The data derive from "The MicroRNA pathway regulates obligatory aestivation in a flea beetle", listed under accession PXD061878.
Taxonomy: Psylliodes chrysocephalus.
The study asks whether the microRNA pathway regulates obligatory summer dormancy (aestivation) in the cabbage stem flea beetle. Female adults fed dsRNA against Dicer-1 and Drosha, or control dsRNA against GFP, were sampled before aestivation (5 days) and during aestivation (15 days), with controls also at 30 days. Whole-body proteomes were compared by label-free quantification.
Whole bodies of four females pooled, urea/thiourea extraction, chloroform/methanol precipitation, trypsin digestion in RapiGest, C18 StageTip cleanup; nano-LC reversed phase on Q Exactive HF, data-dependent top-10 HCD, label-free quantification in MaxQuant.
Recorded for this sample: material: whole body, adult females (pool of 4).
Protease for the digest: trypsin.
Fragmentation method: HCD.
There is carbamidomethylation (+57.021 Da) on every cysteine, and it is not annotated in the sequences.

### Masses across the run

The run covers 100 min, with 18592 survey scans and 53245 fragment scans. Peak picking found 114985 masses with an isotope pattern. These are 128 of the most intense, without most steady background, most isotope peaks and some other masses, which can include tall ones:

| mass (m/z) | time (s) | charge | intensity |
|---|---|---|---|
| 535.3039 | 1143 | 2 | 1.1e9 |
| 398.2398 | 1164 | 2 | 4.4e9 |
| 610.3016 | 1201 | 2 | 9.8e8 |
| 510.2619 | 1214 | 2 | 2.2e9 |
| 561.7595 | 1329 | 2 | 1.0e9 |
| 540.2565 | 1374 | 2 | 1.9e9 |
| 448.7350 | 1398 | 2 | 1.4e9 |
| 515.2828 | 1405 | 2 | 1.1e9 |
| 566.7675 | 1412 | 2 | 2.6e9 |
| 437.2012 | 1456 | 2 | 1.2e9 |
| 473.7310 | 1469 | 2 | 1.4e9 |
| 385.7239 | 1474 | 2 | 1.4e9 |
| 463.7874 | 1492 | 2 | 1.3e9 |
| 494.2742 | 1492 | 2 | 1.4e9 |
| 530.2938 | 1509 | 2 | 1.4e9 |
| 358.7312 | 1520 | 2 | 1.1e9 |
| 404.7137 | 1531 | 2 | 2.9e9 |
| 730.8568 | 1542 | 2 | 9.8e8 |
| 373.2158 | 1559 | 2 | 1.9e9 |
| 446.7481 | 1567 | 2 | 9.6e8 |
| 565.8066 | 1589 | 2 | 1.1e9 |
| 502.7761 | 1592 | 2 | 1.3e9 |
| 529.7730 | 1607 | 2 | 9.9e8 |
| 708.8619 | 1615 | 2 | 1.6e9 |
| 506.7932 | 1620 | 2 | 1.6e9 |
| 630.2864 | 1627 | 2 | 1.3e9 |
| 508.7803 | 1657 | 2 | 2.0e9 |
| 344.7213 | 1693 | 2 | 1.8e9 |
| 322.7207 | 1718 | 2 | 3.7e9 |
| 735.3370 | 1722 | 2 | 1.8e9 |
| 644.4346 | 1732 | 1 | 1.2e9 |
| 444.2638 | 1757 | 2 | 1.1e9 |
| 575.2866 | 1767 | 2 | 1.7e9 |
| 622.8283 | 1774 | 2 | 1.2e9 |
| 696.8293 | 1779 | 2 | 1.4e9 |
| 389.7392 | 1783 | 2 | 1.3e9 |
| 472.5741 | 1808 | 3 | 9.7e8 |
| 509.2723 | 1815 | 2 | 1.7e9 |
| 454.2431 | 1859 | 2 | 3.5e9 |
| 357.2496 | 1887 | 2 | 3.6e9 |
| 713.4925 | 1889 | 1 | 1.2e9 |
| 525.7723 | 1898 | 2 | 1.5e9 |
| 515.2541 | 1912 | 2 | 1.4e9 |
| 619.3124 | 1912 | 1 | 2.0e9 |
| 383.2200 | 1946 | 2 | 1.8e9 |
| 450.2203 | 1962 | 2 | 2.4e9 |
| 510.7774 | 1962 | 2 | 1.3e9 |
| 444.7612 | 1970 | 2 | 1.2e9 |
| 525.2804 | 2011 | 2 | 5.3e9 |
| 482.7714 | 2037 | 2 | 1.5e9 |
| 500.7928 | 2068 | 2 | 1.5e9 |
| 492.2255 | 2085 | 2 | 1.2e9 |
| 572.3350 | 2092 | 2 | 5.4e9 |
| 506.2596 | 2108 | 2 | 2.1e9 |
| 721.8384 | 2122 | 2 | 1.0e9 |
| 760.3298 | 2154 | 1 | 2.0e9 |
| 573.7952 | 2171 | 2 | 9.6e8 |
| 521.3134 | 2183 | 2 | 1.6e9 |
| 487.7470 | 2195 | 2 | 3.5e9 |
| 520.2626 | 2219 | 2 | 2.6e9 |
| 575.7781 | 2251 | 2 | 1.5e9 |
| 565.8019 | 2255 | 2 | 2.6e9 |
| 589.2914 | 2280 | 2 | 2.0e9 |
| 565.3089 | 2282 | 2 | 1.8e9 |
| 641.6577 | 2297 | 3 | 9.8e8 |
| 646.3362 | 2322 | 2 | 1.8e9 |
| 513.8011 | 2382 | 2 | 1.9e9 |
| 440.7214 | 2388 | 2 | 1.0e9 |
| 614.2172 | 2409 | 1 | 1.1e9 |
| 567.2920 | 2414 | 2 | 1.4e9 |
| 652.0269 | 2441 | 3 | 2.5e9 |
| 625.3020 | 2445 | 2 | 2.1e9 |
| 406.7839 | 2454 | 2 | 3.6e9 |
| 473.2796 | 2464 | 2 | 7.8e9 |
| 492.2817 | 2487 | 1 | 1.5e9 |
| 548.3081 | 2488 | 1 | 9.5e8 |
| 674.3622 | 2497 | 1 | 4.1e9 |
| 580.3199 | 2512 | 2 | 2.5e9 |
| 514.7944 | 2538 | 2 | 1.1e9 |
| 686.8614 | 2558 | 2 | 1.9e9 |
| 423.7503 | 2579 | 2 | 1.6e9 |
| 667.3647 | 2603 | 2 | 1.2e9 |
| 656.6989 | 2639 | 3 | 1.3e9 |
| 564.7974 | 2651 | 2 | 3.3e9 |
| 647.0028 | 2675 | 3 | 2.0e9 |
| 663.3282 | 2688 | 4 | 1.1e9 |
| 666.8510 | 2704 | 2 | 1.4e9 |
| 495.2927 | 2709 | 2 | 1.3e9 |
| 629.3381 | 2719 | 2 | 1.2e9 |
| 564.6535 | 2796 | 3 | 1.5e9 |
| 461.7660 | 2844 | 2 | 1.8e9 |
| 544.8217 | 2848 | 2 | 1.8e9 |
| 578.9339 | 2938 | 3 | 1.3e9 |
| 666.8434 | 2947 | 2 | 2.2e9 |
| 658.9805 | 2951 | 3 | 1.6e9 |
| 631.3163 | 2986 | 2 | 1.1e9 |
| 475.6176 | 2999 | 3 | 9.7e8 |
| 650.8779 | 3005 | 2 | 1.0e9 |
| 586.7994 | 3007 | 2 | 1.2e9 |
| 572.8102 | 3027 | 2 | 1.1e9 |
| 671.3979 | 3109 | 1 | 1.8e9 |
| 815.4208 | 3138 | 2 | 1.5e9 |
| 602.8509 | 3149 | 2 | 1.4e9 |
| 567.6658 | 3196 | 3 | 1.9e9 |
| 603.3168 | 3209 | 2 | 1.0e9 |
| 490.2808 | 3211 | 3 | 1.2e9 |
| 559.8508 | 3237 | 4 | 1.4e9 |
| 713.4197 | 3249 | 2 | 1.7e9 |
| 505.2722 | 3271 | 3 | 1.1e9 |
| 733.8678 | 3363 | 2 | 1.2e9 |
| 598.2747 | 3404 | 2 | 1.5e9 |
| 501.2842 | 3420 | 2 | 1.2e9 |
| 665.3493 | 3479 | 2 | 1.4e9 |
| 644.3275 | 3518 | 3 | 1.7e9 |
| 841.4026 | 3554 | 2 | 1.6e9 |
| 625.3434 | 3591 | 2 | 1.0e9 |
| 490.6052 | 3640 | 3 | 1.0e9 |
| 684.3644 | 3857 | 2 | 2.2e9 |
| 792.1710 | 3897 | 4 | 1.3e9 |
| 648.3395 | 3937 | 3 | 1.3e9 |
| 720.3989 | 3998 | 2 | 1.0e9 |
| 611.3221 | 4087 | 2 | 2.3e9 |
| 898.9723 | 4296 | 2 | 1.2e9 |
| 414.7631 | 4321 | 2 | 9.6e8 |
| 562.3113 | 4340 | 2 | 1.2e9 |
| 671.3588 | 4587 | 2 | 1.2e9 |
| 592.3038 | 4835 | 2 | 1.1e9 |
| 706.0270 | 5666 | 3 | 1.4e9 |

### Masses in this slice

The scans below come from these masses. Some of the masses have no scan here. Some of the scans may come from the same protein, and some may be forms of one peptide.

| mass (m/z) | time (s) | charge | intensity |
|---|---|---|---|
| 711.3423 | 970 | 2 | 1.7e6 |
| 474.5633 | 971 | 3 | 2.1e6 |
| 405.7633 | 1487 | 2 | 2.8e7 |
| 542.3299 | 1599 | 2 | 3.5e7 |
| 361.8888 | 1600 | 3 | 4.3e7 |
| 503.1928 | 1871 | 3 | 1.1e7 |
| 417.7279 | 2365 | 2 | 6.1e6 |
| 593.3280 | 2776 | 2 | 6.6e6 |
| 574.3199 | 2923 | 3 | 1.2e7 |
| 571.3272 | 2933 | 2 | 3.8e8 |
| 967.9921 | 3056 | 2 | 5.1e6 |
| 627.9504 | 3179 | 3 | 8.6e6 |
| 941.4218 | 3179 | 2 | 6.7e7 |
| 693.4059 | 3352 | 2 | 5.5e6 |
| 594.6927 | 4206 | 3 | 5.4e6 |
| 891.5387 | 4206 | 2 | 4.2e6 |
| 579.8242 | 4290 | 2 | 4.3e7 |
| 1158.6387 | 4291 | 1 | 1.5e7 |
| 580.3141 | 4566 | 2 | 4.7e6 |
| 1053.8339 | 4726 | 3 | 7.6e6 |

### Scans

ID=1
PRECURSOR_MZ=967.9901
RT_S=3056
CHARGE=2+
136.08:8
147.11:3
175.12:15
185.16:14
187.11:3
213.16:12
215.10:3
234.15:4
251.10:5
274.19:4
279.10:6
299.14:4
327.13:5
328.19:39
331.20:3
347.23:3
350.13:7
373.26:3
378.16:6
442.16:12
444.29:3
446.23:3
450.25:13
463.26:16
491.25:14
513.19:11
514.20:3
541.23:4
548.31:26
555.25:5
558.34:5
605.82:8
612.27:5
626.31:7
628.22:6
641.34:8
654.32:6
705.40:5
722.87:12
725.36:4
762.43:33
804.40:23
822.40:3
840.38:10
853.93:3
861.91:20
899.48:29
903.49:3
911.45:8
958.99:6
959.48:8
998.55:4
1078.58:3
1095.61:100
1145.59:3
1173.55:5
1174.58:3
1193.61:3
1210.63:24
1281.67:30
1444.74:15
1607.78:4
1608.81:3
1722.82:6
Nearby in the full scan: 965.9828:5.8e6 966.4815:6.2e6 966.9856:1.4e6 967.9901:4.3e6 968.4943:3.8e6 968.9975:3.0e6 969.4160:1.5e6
Candidate: IVDYYADPVHGFNAVVR [0.99]
Source protein: Larval cuticle protein A2B (PSYICH_LOCUS9737, A0A9P0D0L5)
What each peak is: {"175.12": "y1", "274.19": "y2", "373.26": "y3", "444.29": "y4", "558.34": "y5", "705.40": "y6", "762.43": "y7", "899.48": "y8", "450.25": "y8++", "998.55": "y9", "1095.61": "y10", "548.31": "y10++", "1210.63": "y11", "605.82": "y11++", "1281.67": "y12", "641.34": "y12++", "1444.74": "y13", "722.87": "y13++", "804.40": "y14++", "1722.82": "y15", "861.91": "y15++", "911.45": "y16++", "213.16": "b2", "328.19": "b3", "491.25": "b4", "654.32": "b5", "725.36": "b6", "840.38": "b7", "1173.55": "b10", "1078.58": "y10-NH3", "1193.61": "y11-NH3", "822.40": "b15-H2O++", "185.16": "a2", "463.26": "a4", "958.99": "prec-H2O++", "959.48": "prec-NH3++", "187.11": "int(VD-CO)", "215.10": "int(VD)", "251.10": "int(DY-CO)", "279.10": "int(DY)", "299.14": "int(YY-CO)", "327.13": "int(YY)", "350.13": "int(YAD)", "378.16": "int(VDY)", "442.16": "int(DYY)", "541.23": "int(VDYY)", "136.08": "immonium Y"}

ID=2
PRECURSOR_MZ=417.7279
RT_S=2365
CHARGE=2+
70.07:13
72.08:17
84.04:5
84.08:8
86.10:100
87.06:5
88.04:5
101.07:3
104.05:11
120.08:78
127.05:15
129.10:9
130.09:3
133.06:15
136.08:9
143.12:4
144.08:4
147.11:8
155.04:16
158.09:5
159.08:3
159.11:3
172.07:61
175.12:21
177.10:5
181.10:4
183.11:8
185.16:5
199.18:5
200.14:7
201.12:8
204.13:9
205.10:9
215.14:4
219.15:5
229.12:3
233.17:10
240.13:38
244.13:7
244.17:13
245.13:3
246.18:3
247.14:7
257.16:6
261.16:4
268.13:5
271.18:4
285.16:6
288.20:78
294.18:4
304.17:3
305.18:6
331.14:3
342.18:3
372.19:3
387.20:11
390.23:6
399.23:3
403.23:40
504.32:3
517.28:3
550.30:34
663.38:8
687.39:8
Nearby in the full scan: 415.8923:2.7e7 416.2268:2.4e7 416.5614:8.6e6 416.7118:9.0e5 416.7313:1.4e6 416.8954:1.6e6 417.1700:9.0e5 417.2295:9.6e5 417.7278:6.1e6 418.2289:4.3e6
Candidate: GNIFDLR [0.95]
Source protein: Ferric-chelate reductase 1 homolog (PSYICH_LOCUS2661, A0A9P0CKF4)
What each peak is: {"175.12": "y1", "288.20": "y2", "403.23": "y3", "550.30": "y4", "663.38": "y5", "172.07": "b2", "285.16": "b3", "158.09": "y1-NH3", "271.18": "y2-NH3", "155.04": "b2-NH3", "268.13": "b3-NH3", "144.08": "a2", "257.16": "a3", "201.12": "int(DL-CO)", "229.12": "int(DL)", "233.17": "int(IF-CO)", "261.16": "int(IF)", "86.10": "immonium L/I", "87.06": "immonium N", "88.04": "immonium D", "120.08": "immonium F"}

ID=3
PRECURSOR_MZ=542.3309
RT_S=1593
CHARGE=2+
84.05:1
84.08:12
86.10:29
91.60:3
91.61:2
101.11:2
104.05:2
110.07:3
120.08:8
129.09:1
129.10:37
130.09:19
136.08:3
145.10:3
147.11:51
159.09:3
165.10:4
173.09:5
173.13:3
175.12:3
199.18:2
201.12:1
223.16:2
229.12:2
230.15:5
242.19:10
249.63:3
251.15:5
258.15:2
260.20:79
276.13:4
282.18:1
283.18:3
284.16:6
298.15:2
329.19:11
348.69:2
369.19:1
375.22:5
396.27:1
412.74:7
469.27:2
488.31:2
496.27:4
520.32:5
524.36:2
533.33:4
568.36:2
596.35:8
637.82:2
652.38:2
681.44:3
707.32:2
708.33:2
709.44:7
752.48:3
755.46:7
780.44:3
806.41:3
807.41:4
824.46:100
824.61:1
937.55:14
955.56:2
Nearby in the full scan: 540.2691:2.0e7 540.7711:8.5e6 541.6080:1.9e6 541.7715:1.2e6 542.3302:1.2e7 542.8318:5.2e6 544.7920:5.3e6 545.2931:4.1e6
Candidate: TARPGLLDLK [0.99]
Source protein: ACB domain-containing protein (PSYICH_LOCUS15095, A0A9P0GNR4)
What each peak is: {"147.11": "y1", "260.20": "y2", "375.22": "y3", "488.31": "y4", "755.46": "y7", "173.09": "b2", "329.19": "b3", "596.35": "b6", "709.44": "b7", "824.46": "b8", "412.74": "b8++", "937.55": "b9", "469.27": "b9++", "129.10": "y1-H2O", "130.09": "y1-NH3", "242.19": "y2-H2O", "145.10": "a2", "568.36": "a6", "681.44": "a7", "533.33": "prec-H2O++", "201.12": "int(LD-CO)", "229.12": "int(LD)", "496.27": "int(PGLLD)", "84.08": "immonium K-NH3", "86.10": "immonium L/I", "101.11": "immonium K"}

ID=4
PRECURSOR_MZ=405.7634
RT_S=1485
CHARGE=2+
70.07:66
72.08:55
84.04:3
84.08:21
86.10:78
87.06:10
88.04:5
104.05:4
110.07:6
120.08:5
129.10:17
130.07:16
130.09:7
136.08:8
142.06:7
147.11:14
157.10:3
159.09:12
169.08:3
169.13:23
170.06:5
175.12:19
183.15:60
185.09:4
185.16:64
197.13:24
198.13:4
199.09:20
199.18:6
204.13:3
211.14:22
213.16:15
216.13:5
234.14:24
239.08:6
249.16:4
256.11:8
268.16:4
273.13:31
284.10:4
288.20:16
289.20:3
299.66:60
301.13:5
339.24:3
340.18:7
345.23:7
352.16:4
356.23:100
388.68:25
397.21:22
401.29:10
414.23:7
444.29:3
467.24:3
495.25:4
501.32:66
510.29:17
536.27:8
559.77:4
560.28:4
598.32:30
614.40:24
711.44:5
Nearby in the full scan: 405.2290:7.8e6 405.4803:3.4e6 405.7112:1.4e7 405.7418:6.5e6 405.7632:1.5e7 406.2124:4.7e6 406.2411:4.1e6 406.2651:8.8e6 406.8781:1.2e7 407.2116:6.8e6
Candidate: VPIGVVAR [0.99]
Source protein: Larval cuticle protein A2B (PSYICH_LOCUS9737, A0A9P0D0L5)
What each peak is: {"175.12": "y1", "345.23": "y3", "444.29": "y4", "501.32": "y5", "614.40": "y6", "711.44": "y7", "356.23": "y7++", "197.13": "b2", "169.13": "a2", "129.10": "int(GV-CO)", "157.10": "int(GV)", "183.15": "int(PI-CO)", "211.14": "int(PI)", "268.16": "int(PIG)", "70.07": "immonium P", "72.08": "immonium V", "86.10": "immonium L/I"}

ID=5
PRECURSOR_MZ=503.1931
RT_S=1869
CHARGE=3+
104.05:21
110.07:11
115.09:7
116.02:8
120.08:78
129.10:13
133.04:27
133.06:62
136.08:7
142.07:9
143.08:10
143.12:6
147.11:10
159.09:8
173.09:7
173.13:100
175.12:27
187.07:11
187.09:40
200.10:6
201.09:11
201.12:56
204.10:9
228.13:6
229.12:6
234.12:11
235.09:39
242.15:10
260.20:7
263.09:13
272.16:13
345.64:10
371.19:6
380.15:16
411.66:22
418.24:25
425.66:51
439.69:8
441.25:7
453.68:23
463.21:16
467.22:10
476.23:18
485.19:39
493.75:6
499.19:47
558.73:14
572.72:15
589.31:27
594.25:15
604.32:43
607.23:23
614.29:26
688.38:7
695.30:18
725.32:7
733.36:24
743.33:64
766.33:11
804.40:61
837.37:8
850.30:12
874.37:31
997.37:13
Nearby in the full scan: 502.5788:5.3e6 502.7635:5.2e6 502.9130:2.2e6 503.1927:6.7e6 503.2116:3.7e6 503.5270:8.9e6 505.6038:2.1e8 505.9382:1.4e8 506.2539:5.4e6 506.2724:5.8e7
Candidate: HWHNDCFFCAN [0.99]
Source protein: Four and a half LIM domains protein 2 (PSYICH_LOCUS9701, A0A9P0GF47)
What each peak is: {"133.06": "y1", "204.10": "y2", "345.64": "b5++", "850.30": "b6", "425.66": "b6++", "997.37": "b7", "499.19": "b7++", "572.72": "b8++", "187.07": "y2-NH3", "110.07": "immonium H", "120.08": "immonium F", "133.04": "immonium C(cam)", "159.09": "immonium W"}

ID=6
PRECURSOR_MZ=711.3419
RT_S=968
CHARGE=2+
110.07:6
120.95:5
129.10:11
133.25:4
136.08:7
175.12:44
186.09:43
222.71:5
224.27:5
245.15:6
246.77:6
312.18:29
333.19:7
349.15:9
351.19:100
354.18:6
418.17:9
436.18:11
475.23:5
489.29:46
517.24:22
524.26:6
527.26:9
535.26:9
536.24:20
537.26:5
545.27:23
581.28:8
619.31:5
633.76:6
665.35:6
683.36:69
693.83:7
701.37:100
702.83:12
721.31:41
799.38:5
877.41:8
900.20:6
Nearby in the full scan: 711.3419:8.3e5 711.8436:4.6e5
Candidate: GQYSVADPDGTRR [0.99]
Source protein: Larval cuticle protein A2B (PSYICH_LOCUS9737, A0A9P0D0L5)
What each peak is: {"175.12": "y1", "489.29": "y4", "701.37": "y6", "351.19": "y6++", "537.26": "y10++", "186.09": "b2", "349.15": "b3", "436.18": "b4", "535.26": "b5", "721.31": "b7", "683.36": "y6-H2O", "799.38": "y7-NH3", "418.17": "b4-H2O", "517.24": "b5-H2O", "702.83": "prec-NH3++", "527.26": "int(PDGTR)", "136.08": "immonium Y"}

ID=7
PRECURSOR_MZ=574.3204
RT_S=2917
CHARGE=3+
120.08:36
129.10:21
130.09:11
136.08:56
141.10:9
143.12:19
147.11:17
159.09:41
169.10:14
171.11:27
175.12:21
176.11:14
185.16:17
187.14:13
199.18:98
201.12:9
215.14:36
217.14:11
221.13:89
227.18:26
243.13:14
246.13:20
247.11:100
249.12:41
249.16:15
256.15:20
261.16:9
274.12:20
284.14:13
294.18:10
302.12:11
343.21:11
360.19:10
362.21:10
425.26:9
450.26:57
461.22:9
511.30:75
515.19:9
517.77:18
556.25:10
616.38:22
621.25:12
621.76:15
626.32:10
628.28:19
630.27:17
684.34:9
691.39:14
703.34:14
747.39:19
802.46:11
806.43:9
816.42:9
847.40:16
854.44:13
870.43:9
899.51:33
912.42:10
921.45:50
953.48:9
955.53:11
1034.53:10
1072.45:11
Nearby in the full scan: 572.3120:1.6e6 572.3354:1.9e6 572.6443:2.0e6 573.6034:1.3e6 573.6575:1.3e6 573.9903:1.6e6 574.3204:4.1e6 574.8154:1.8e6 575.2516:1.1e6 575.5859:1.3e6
Candidate: AVVPATGPAPAYLPAPAR selected as M+2 [0.30]
Source protein: Larval cuticle protein A2B (PSYICH_LOCUS9737, A0A9P0D0L5), if the peptide is right
What each peak is: {"175.12": "y1", "343.21": "y3", "511.30": "y5", "256.15": "y5++", "955.53": "y9", "171.11": "b2", "143.12": "a2", "136.08": "immonium Y"}

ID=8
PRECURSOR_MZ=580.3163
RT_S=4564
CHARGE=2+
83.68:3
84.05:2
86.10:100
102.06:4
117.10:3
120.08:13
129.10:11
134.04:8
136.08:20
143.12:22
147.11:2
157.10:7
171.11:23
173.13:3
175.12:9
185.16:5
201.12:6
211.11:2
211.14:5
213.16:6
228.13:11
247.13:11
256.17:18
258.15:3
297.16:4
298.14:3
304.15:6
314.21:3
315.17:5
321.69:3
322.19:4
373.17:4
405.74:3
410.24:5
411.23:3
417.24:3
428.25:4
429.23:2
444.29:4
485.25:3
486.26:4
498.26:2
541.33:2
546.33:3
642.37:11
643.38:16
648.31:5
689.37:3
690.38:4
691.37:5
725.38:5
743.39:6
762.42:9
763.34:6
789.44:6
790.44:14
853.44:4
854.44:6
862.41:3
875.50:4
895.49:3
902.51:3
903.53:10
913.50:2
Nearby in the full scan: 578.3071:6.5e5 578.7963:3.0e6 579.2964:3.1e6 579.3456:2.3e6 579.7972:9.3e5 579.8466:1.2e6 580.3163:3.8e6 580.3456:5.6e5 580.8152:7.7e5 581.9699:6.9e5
Candidate: VQSLIDSIGLN(+0.98) [0.99]
Source protein: ACB domain-containing protein (PSYICH_LOCUS15095, A0A9P0GNR4)
What each peak is: {"134.04": "y1", "247.13": "y2", "304.15": "y3", "417.24": "y4", "228.13": "b2", "315.17": "b3", "428.25": "b4", "541.33": "b5", "743.39": "b7", "913.50": "b9", "486.26": "y5-H2O", "211.11": "b2-NH3", "297.16": "b3-H2O", "298.14": "b3-NH3", "410.24": "b4-H2O", "411.23": "b4-NH3", "725.38": "b7-H2O", "895.49": "b9-H2O", "258.15": "int(SIG)", "314.21": "int(SLI)", "373.17": "int(DSIG)", "429.23": "int(SLID)", "84.05": "immonium Q-NH3", "86.10": "immonium L/I"}

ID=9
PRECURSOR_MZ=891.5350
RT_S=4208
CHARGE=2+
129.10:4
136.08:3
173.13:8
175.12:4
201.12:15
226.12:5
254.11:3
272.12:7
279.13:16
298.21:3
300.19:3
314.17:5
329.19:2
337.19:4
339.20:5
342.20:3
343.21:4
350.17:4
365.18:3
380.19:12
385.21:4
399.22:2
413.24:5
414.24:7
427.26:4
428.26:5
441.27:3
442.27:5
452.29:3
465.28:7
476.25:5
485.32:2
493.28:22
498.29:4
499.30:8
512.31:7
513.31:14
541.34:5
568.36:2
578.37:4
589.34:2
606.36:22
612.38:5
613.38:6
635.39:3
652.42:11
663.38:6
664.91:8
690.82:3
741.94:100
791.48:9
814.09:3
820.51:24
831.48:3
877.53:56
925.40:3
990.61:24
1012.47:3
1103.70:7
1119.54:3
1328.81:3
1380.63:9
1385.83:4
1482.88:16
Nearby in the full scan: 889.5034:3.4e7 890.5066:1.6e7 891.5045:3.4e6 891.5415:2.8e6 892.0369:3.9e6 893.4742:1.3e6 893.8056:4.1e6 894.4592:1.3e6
Candidate: SLVPGPQLIGPAPPVLAR [0.99]
Source protein: Larval cuticle protein A2B (PSYICH_LOCUS9737, A0A9P0D0L5)
What each peak is: {"175.12": "y1", "652.42": "y6", "820.51": "y8", "877.53": "y9", "990.61": "y10", "1103.70": "y11", "1328.81": "y13", "664.91": "y13++", "1385.83": "y14", "1482.88": "y15", "741.94": "y15++", "791.48": "y16++", "201.12": "b2", "300.19": "b3", "635.39": "y6-NH3", "173.13": "a2", "226.12": "int(PQ)", "339.20": "int(PQL)", "380.19": "int(PGPQ)", "452.29": "int(PQLI)", "493.28": "int(PGPQL)", "606.36": "int(PGPQLI)"}

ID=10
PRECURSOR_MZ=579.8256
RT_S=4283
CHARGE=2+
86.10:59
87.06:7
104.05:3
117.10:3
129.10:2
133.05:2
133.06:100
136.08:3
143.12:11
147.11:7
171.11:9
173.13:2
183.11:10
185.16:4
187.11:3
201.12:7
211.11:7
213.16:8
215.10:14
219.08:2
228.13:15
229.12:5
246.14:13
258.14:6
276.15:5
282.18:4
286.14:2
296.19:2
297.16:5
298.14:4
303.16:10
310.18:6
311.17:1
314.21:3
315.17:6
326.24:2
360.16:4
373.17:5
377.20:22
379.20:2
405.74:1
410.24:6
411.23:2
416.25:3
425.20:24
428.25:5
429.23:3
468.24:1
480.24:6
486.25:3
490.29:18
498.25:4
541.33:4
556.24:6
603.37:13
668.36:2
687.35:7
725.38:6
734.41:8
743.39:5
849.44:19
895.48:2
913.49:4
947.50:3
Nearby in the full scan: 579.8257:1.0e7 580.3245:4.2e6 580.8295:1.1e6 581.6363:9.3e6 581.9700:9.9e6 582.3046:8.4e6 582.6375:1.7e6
Compared with scan 8, this peptide measures about 0.98 Da lighter. The peaks in common include scan 8's b2, b3, b4, b5, b7 and b9. Shifted by that mass: scan 8's y1 to 133.06, y2 to 246.14, y3 to 303.16, y4 to 416.25.
Candidate: VQSLIDSIGLN [0.90]
Source protein: ACB domain-containing protein (PSYICH_LOCUS15095, A0A9P0GNR4)
What each peak is: {"133.06": "y1", "246.14": "y2", "303.16": "y3", "416.25": "y4", "228.13": "b2", "315.17": "b3", "428.25": "b4", "541.33": "b5", "743.39": "b7", "913.49": "b9", "229.12": "y2-NH3", "286.14": "y3-NH3", "486.25": "y5-NH3", "211.11": "b2-NH3", "297.16": "b3-H2O", "298.14": "b3-NH3", "410.24": "b4-H2O", "411.23": "b4-NH3", "725.38": "b7-H2O", "895.48": "b9-H2O", "143.12": "int(IG-CO)", "171.11": "int(IG)", "173.13": "int(SL-CO)", "183.11": "int(SL-H2O)", "201.12": "int(SL)", "258.14": "int(SIG)", "296.19": "int(SLI-H2O)", "314.21": "int(SLI)", "373.17": "int(DSIG)", "429.23": "int(SLID)", "86.10": "immonium L/I", "87.06": "immonium N"}

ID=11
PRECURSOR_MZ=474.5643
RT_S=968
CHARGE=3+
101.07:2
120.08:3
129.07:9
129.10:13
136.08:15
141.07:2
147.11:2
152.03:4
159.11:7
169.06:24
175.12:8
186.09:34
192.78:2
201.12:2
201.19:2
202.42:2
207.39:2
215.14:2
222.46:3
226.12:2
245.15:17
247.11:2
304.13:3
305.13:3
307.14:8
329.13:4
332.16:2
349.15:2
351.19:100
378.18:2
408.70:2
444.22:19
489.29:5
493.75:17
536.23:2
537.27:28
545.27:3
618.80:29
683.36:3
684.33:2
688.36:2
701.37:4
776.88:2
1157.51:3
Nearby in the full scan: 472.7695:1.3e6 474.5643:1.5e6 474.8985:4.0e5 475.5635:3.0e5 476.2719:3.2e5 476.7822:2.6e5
Same neutral mass as scan 6, at another charge and at about the same time. The peaks in common include that scan's b2, b3, y1, y4, y6, y6++ and y10++.
Candidate: GQYSVADPDGTRR [0.99]
Source protein: Larval cuticle protein A2B (PSYICH_LOCUS9737, A0A9P0D0L5)
What each peak is: {"175.12": "y1", "489.29": "y4", "245.15": "y4++", "701.37": "y6", "351.19": "y6++", "408.70": "y7++", "444.22": "y8++", "493.75": "y9++", "537.27": "y10++", "618.80": "y11++", "186.09": "b2", "349.15": "b3", "683.36": "y6-H2O", "169.06": "b2-NH3", "136.08": "immonium Y"}

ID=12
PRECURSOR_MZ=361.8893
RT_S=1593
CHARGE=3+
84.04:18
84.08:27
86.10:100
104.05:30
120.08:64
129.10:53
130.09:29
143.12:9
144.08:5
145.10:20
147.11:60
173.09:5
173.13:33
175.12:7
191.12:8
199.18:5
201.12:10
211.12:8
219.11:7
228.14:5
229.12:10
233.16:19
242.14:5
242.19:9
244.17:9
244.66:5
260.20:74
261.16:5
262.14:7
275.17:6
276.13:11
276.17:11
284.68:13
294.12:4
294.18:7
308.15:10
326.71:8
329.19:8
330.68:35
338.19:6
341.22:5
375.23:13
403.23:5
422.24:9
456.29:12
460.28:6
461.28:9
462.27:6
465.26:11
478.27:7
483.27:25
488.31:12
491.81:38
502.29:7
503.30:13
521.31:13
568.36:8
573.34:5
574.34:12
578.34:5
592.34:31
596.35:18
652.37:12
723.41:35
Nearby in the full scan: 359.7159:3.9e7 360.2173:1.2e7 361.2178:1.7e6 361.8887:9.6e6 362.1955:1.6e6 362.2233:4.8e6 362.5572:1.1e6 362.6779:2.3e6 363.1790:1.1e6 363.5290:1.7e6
The same neutral mass as scan 3, at another charge and at about the same time. The peaks in common include scan 3's b2, b3, b6, y1, y2, y3 and y4.
Candidate: TARPGLLDLK [0.99]
Source protein: ACB domain-containing protein (PSYICH_LOCUS15095, A0A9P0GNR4)
What each peak is: {"147.11": "y1", "260.20": "y2", "375.23": "y3", "488.31": "y4", "244.66": "y4++", "456.29": "y8++", "491.81": "y9++", "173.09": "b2", "329.19": "b3", "483.27": "b5", "242.14": "b5++", "596.35": "b6", "129.10": "y1-H2O", "130.09": "y1-NH3", "242.19": "y2-H2O", "465.26": "b5-H2O", "578.34": "b6-H2O", "460.28": "b9-H2O++", "145.10": "a2", "568.36": "a6", "201.12": "int(LD-CO)", "228.14": "int(AR)", "229.12": "int(LD)", "84.08": "immonium K-NH3", "86.10": "immonium L/I"}

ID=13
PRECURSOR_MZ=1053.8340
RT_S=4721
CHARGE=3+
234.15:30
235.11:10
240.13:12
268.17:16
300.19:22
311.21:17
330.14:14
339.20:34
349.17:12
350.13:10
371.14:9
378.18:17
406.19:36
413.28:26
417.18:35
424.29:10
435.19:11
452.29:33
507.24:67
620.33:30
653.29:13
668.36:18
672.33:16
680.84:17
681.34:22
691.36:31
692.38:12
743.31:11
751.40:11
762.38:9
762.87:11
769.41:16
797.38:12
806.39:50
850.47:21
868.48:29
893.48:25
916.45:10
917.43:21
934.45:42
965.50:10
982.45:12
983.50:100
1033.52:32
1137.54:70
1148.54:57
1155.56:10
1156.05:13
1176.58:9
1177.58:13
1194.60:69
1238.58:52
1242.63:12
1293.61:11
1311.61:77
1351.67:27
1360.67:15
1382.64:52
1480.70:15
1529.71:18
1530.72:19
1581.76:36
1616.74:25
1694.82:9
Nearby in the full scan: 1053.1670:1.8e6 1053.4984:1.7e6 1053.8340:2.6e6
Candidate: APAVITDTVDPNPSYSFAYDVQDALTGDSK selected as M+2 [0.99]
Source protein: Larval cuticle protein A2B (PSYICH_LOCUS9737, A0A9P0D0L5)
What each peak is: {"234.15": "y2", "349.17": "y3", "406.19": "y4", "507.24": "y5", "620.33": "y6", "691.36": "y7", "806.39": "y8", "934.45": "y9", "1033.52": "y10", "1148.54": "y11", "1311.61": "y12", "1382.64": "y13", "1529.71": "y14", "1616.74": "y15", "982.45": "y18++", "240.13": "b3", "339.20": "b4", "452.29": "b5", "668.36": "b7", "769.41": "b8", "868.48": "b9", "983.50": "b10", "1194.60": "b12", "917.43": "y9-NH3", "751.40": "b8-H2O", "850.47": "b9-H2O", "965.50": "b10-H2O", "1176.58": "b12-H2O", "1177.58": "b12-NH3", "1360.67": "b14-H2O", "311.21": "a4", "424.29": "a5", "235.11": "int(SF)", "268.17": "int(PAV)", "350.13": "int(AYD)", "435.19": "int(PSYS)", "1530.72": "y14 M+1"}

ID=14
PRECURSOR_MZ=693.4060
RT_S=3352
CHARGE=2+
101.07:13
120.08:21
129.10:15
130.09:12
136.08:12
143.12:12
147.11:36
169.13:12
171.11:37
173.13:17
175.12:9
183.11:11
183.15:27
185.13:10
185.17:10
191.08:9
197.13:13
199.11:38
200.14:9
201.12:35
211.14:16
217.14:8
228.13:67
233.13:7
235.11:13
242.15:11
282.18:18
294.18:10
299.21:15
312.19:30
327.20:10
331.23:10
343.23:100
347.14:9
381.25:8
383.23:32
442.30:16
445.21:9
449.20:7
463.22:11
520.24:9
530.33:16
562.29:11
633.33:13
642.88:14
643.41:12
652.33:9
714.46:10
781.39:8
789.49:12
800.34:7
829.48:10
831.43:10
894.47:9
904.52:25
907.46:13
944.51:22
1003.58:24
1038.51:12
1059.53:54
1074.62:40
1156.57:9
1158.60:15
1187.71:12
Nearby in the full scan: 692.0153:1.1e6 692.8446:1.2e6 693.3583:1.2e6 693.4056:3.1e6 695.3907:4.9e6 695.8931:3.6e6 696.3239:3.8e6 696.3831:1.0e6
Candidate: TPIAVDYAIVPVK [0.99]
Source protein: Peptidoglycan-recognition protein (PSYICH_LOCUS11246, A0A9P0D1I8)
What each peak is: {"147.11": "y1", "343.23": "y3", "442.30": "y4", "789.49": "y7", "904.52": "y8", "1003.58": "y9", "1074.62": "y10", "1187.71": "y11", "642.88": "y12++", "199.11": "b2", "312.19": "b3", "383.23": "b4", "831.43": "b8", "944.51": "b9", "129.10": "y1-H2O", "130.09": "y1-NH3", "294.18": "b3-H2O", "171.11": "a2", "169.13": "int(VP-CO)", "183.15": "int(PI-CO)", "185.13": "int(IA)", "197.13": "int(VP)", "211.14": "int(PI)", "235.11": "int(YA)", "282.18": "int(PIA)", "381.25": "int(PIAV)", "449.20": "int(AVDY)", "463.22": "int(DYAI)", "136.08": "immonium Y"}
Probably mixed in: GGLVDDDALAQALK (2+, m/z 693.37): b3 228.13, b4 327.20, y3 331.23, y5 530.33, y7 714.46, y8 829.48, y10 1059.53, y11 1158.60

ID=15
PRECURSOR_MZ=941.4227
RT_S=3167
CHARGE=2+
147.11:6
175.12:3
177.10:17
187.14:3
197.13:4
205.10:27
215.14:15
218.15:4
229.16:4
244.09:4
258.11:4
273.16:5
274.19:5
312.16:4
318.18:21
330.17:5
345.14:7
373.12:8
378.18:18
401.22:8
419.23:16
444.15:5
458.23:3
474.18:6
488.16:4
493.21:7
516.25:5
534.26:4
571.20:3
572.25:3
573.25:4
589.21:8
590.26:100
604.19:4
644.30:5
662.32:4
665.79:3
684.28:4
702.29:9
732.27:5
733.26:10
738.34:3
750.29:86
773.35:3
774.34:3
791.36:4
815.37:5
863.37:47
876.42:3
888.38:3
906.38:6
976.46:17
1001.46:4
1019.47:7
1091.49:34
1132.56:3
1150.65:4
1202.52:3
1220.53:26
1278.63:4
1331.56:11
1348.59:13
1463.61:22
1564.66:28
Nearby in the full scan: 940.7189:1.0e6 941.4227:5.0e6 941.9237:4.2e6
Candidate: GFITDQEDIICPDCAK [0.99]
Source protein: Four and a half LIM domains protein 2 (PSYICH_LOCUS9701, A0A9P0GF47)
What each peak is: {"147.11": "y1", "218.15": "y2", "378.18": "y3", "493.21": "y4", "590.26": "y5", "750.29": "y6", "863.37": "y7", "976.46": "y8", "1091.49": "y9", "1220.53": "y10", "1348.59": "y11", "1463.61": "y12", "1564.66": "y13", "205.10": "b2", "318.18": "b3", "419.23": "b4", "534.26": "b5", "662.32": "b6", "791.36": "b7", "906.38": "b8", "1019.47": "b9", "1132.56": "b10", "572.25": "y5-H2O", "733.26": "y6-NH3", "1202.52": "y10-H2O", "1331.56": "y11-NH3", "665.79": "y11-H2O++", "401.22": "b4-H2O", "516.25": "b5-H2O", "644.30": "b6-H2O", "773.35": "b7-H2O", "888.38": "b8-H2O", "1001.46": "b9-H2O", "177.10": "a2", "187.14": "int(IT-CO)", "197.13": "int(IT-H2O)", "215.14": "int(IT)", "244.09": "int(DQ)", "258.11": "int(QE)", "312.16": "int(ITD-H2O)", "330.17": "int(ITD)", "345.14": "int(TDQ)", "444.15": "int(PDCA)", "458.23": "int(ITDQ)", "474.18": "int(TDQE)", "488.16": "int(DQED)"}

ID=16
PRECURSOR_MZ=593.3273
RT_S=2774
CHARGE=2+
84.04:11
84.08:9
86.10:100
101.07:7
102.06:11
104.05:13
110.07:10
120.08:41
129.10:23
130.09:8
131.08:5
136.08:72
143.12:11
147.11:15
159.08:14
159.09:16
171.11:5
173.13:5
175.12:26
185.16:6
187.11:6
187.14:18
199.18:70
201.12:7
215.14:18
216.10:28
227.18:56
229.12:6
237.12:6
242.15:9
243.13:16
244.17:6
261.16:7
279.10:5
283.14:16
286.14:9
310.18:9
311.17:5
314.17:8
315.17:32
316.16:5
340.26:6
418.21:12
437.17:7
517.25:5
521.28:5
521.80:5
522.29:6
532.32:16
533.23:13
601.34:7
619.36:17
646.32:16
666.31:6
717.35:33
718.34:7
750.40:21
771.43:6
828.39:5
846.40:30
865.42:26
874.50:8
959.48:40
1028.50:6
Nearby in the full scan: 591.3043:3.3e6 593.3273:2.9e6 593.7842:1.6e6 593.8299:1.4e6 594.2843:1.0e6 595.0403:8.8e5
Candidate: LLLEAIDQDR [0.99]
Source protein: Cullin N-terminal domain-containing protein (PSYICH_LOCUS12507, A0A9P0GJB7)
What each peak is: {"175.12": "y1", "418.21": "y3", "533.23": "y4", "646.32": "y5", "717.35": "y6", "846.40": "y7", "959.48": "y8", "227.18": "b2", "340.26": "b3", "828.39": "y7-H2O", "199.18": "a2", "314.17": "int(LEA)", "84.04": "immonium E-H2O", "86.10": "immonium L/I", "101.07": "immonium Q", "102.06": "immonium E"}

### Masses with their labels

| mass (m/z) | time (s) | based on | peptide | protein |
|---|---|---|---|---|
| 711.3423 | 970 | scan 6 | GQYSVADPDGTRR | Larval cuticle protein A2B (A0A9P0D0L5) |
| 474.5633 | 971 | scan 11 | GQYSVADPDGTRR | Larval cuticle protein A2B (A0A9P0D0L5) |
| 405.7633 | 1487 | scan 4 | VPIGVVAR | Larval cuticle protein A2B (A0A9P0D0L5) |
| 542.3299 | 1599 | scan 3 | TARPGLLDLK | ACB domain-containing protein (A0A9P0GNR4) |
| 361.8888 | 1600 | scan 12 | TARPGLLDLK | ACB domain-containing protein (A0A9P0GNR4) |
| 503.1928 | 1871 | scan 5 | HWHNDCFFCAN | Four and a half LIM domains protein 2 (A0A9P0GF47) |
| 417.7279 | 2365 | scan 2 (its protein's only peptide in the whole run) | GNIFDLR | Ferric-chelate reductase 1 homolog (A0A9P0CKF4) (rests on one peptide) |
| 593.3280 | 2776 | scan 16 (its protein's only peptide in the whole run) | LLLEAIDQDR | Cullin N-terminal domain-containing protein (A0A9P0GJB7) (rests on one peptide) |
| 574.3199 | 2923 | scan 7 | AVVPATGPAPAYLPAPAR selected as M+2 (only a guess) | Larval cuticle protein A2B (A0A9P0D0L5), if the peptide is right |
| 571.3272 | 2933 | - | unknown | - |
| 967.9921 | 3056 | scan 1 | IVDYYADPVHGFNAVVR | Larval cuticle protein A2B (A0A9P0D0L5) |
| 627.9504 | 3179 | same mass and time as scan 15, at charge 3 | GFITDQEDIICPDCAK | Four and a half LIM domains protein 2 (A0A9P0GF47) |
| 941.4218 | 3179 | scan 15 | GFITDQEDIICPDCAK | Four and a half LIM domains protein 2 (A0A9P0GF47) |
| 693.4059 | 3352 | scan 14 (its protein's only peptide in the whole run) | TPIAVDYAIVPVK | Peptidoglycan-recognition protein (A0A9P0D1I8) (rests on one peptide) |
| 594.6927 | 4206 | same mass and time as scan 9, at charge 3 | SLVPGPQLIGPAPPVLAR | Larval cuticle protein A2B (A0A9P0D0L5) |
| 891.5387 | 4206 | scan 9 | SLVPGPQLIGPAPPVLAR | Larval cuticle protein A2B (A0A9P0D0L5) |
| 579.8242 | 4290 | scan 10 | VQSLIDSIGLN | ACB domain-containing protein (A0A9P0GNR4) |
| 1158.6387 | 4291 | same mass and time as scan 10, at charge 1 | VQSLIDSIGLN | ACB domain-containing protein (A0A9P0GNR4) |
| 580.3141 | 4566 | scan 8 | VQSLIDSIGLN(+0.98) | ACB domain-containing protein (A0A9P0GNR4) |
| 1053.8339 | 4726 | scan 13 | APAVITDTVDPNPSYSFAYDVQDALTGDSK selected as M+2 | Larval cuticle protein A2B (A0A9P0D0L5) |

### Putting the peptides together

- Scans 1, 4, 6, 9, 11 and 13: 5 peptides of Larval cuticle protein A2B (PSYICH_LOCUS9737, A0A9P0D0L5). These scans cover residues 23-70, 83-112 and 114-121 of its 241 residues. Scan 7 may belong here too.
- Scans 3, 8, 10 and 12: 2 peptides of ACB domain-containing protein (PSYICH_LOCUS15095, A0A9P0GNR4). These scans cover residues 43-52 and 79-89 of its 89 residues.
- Scans 5 and 15: 2 peptides of Four and a half LIM domains protein 2 (PSYICH_LOCUS9701, A0A9P0GF47). These scans cover residues 385-395 and 404-419 of its 423 residues.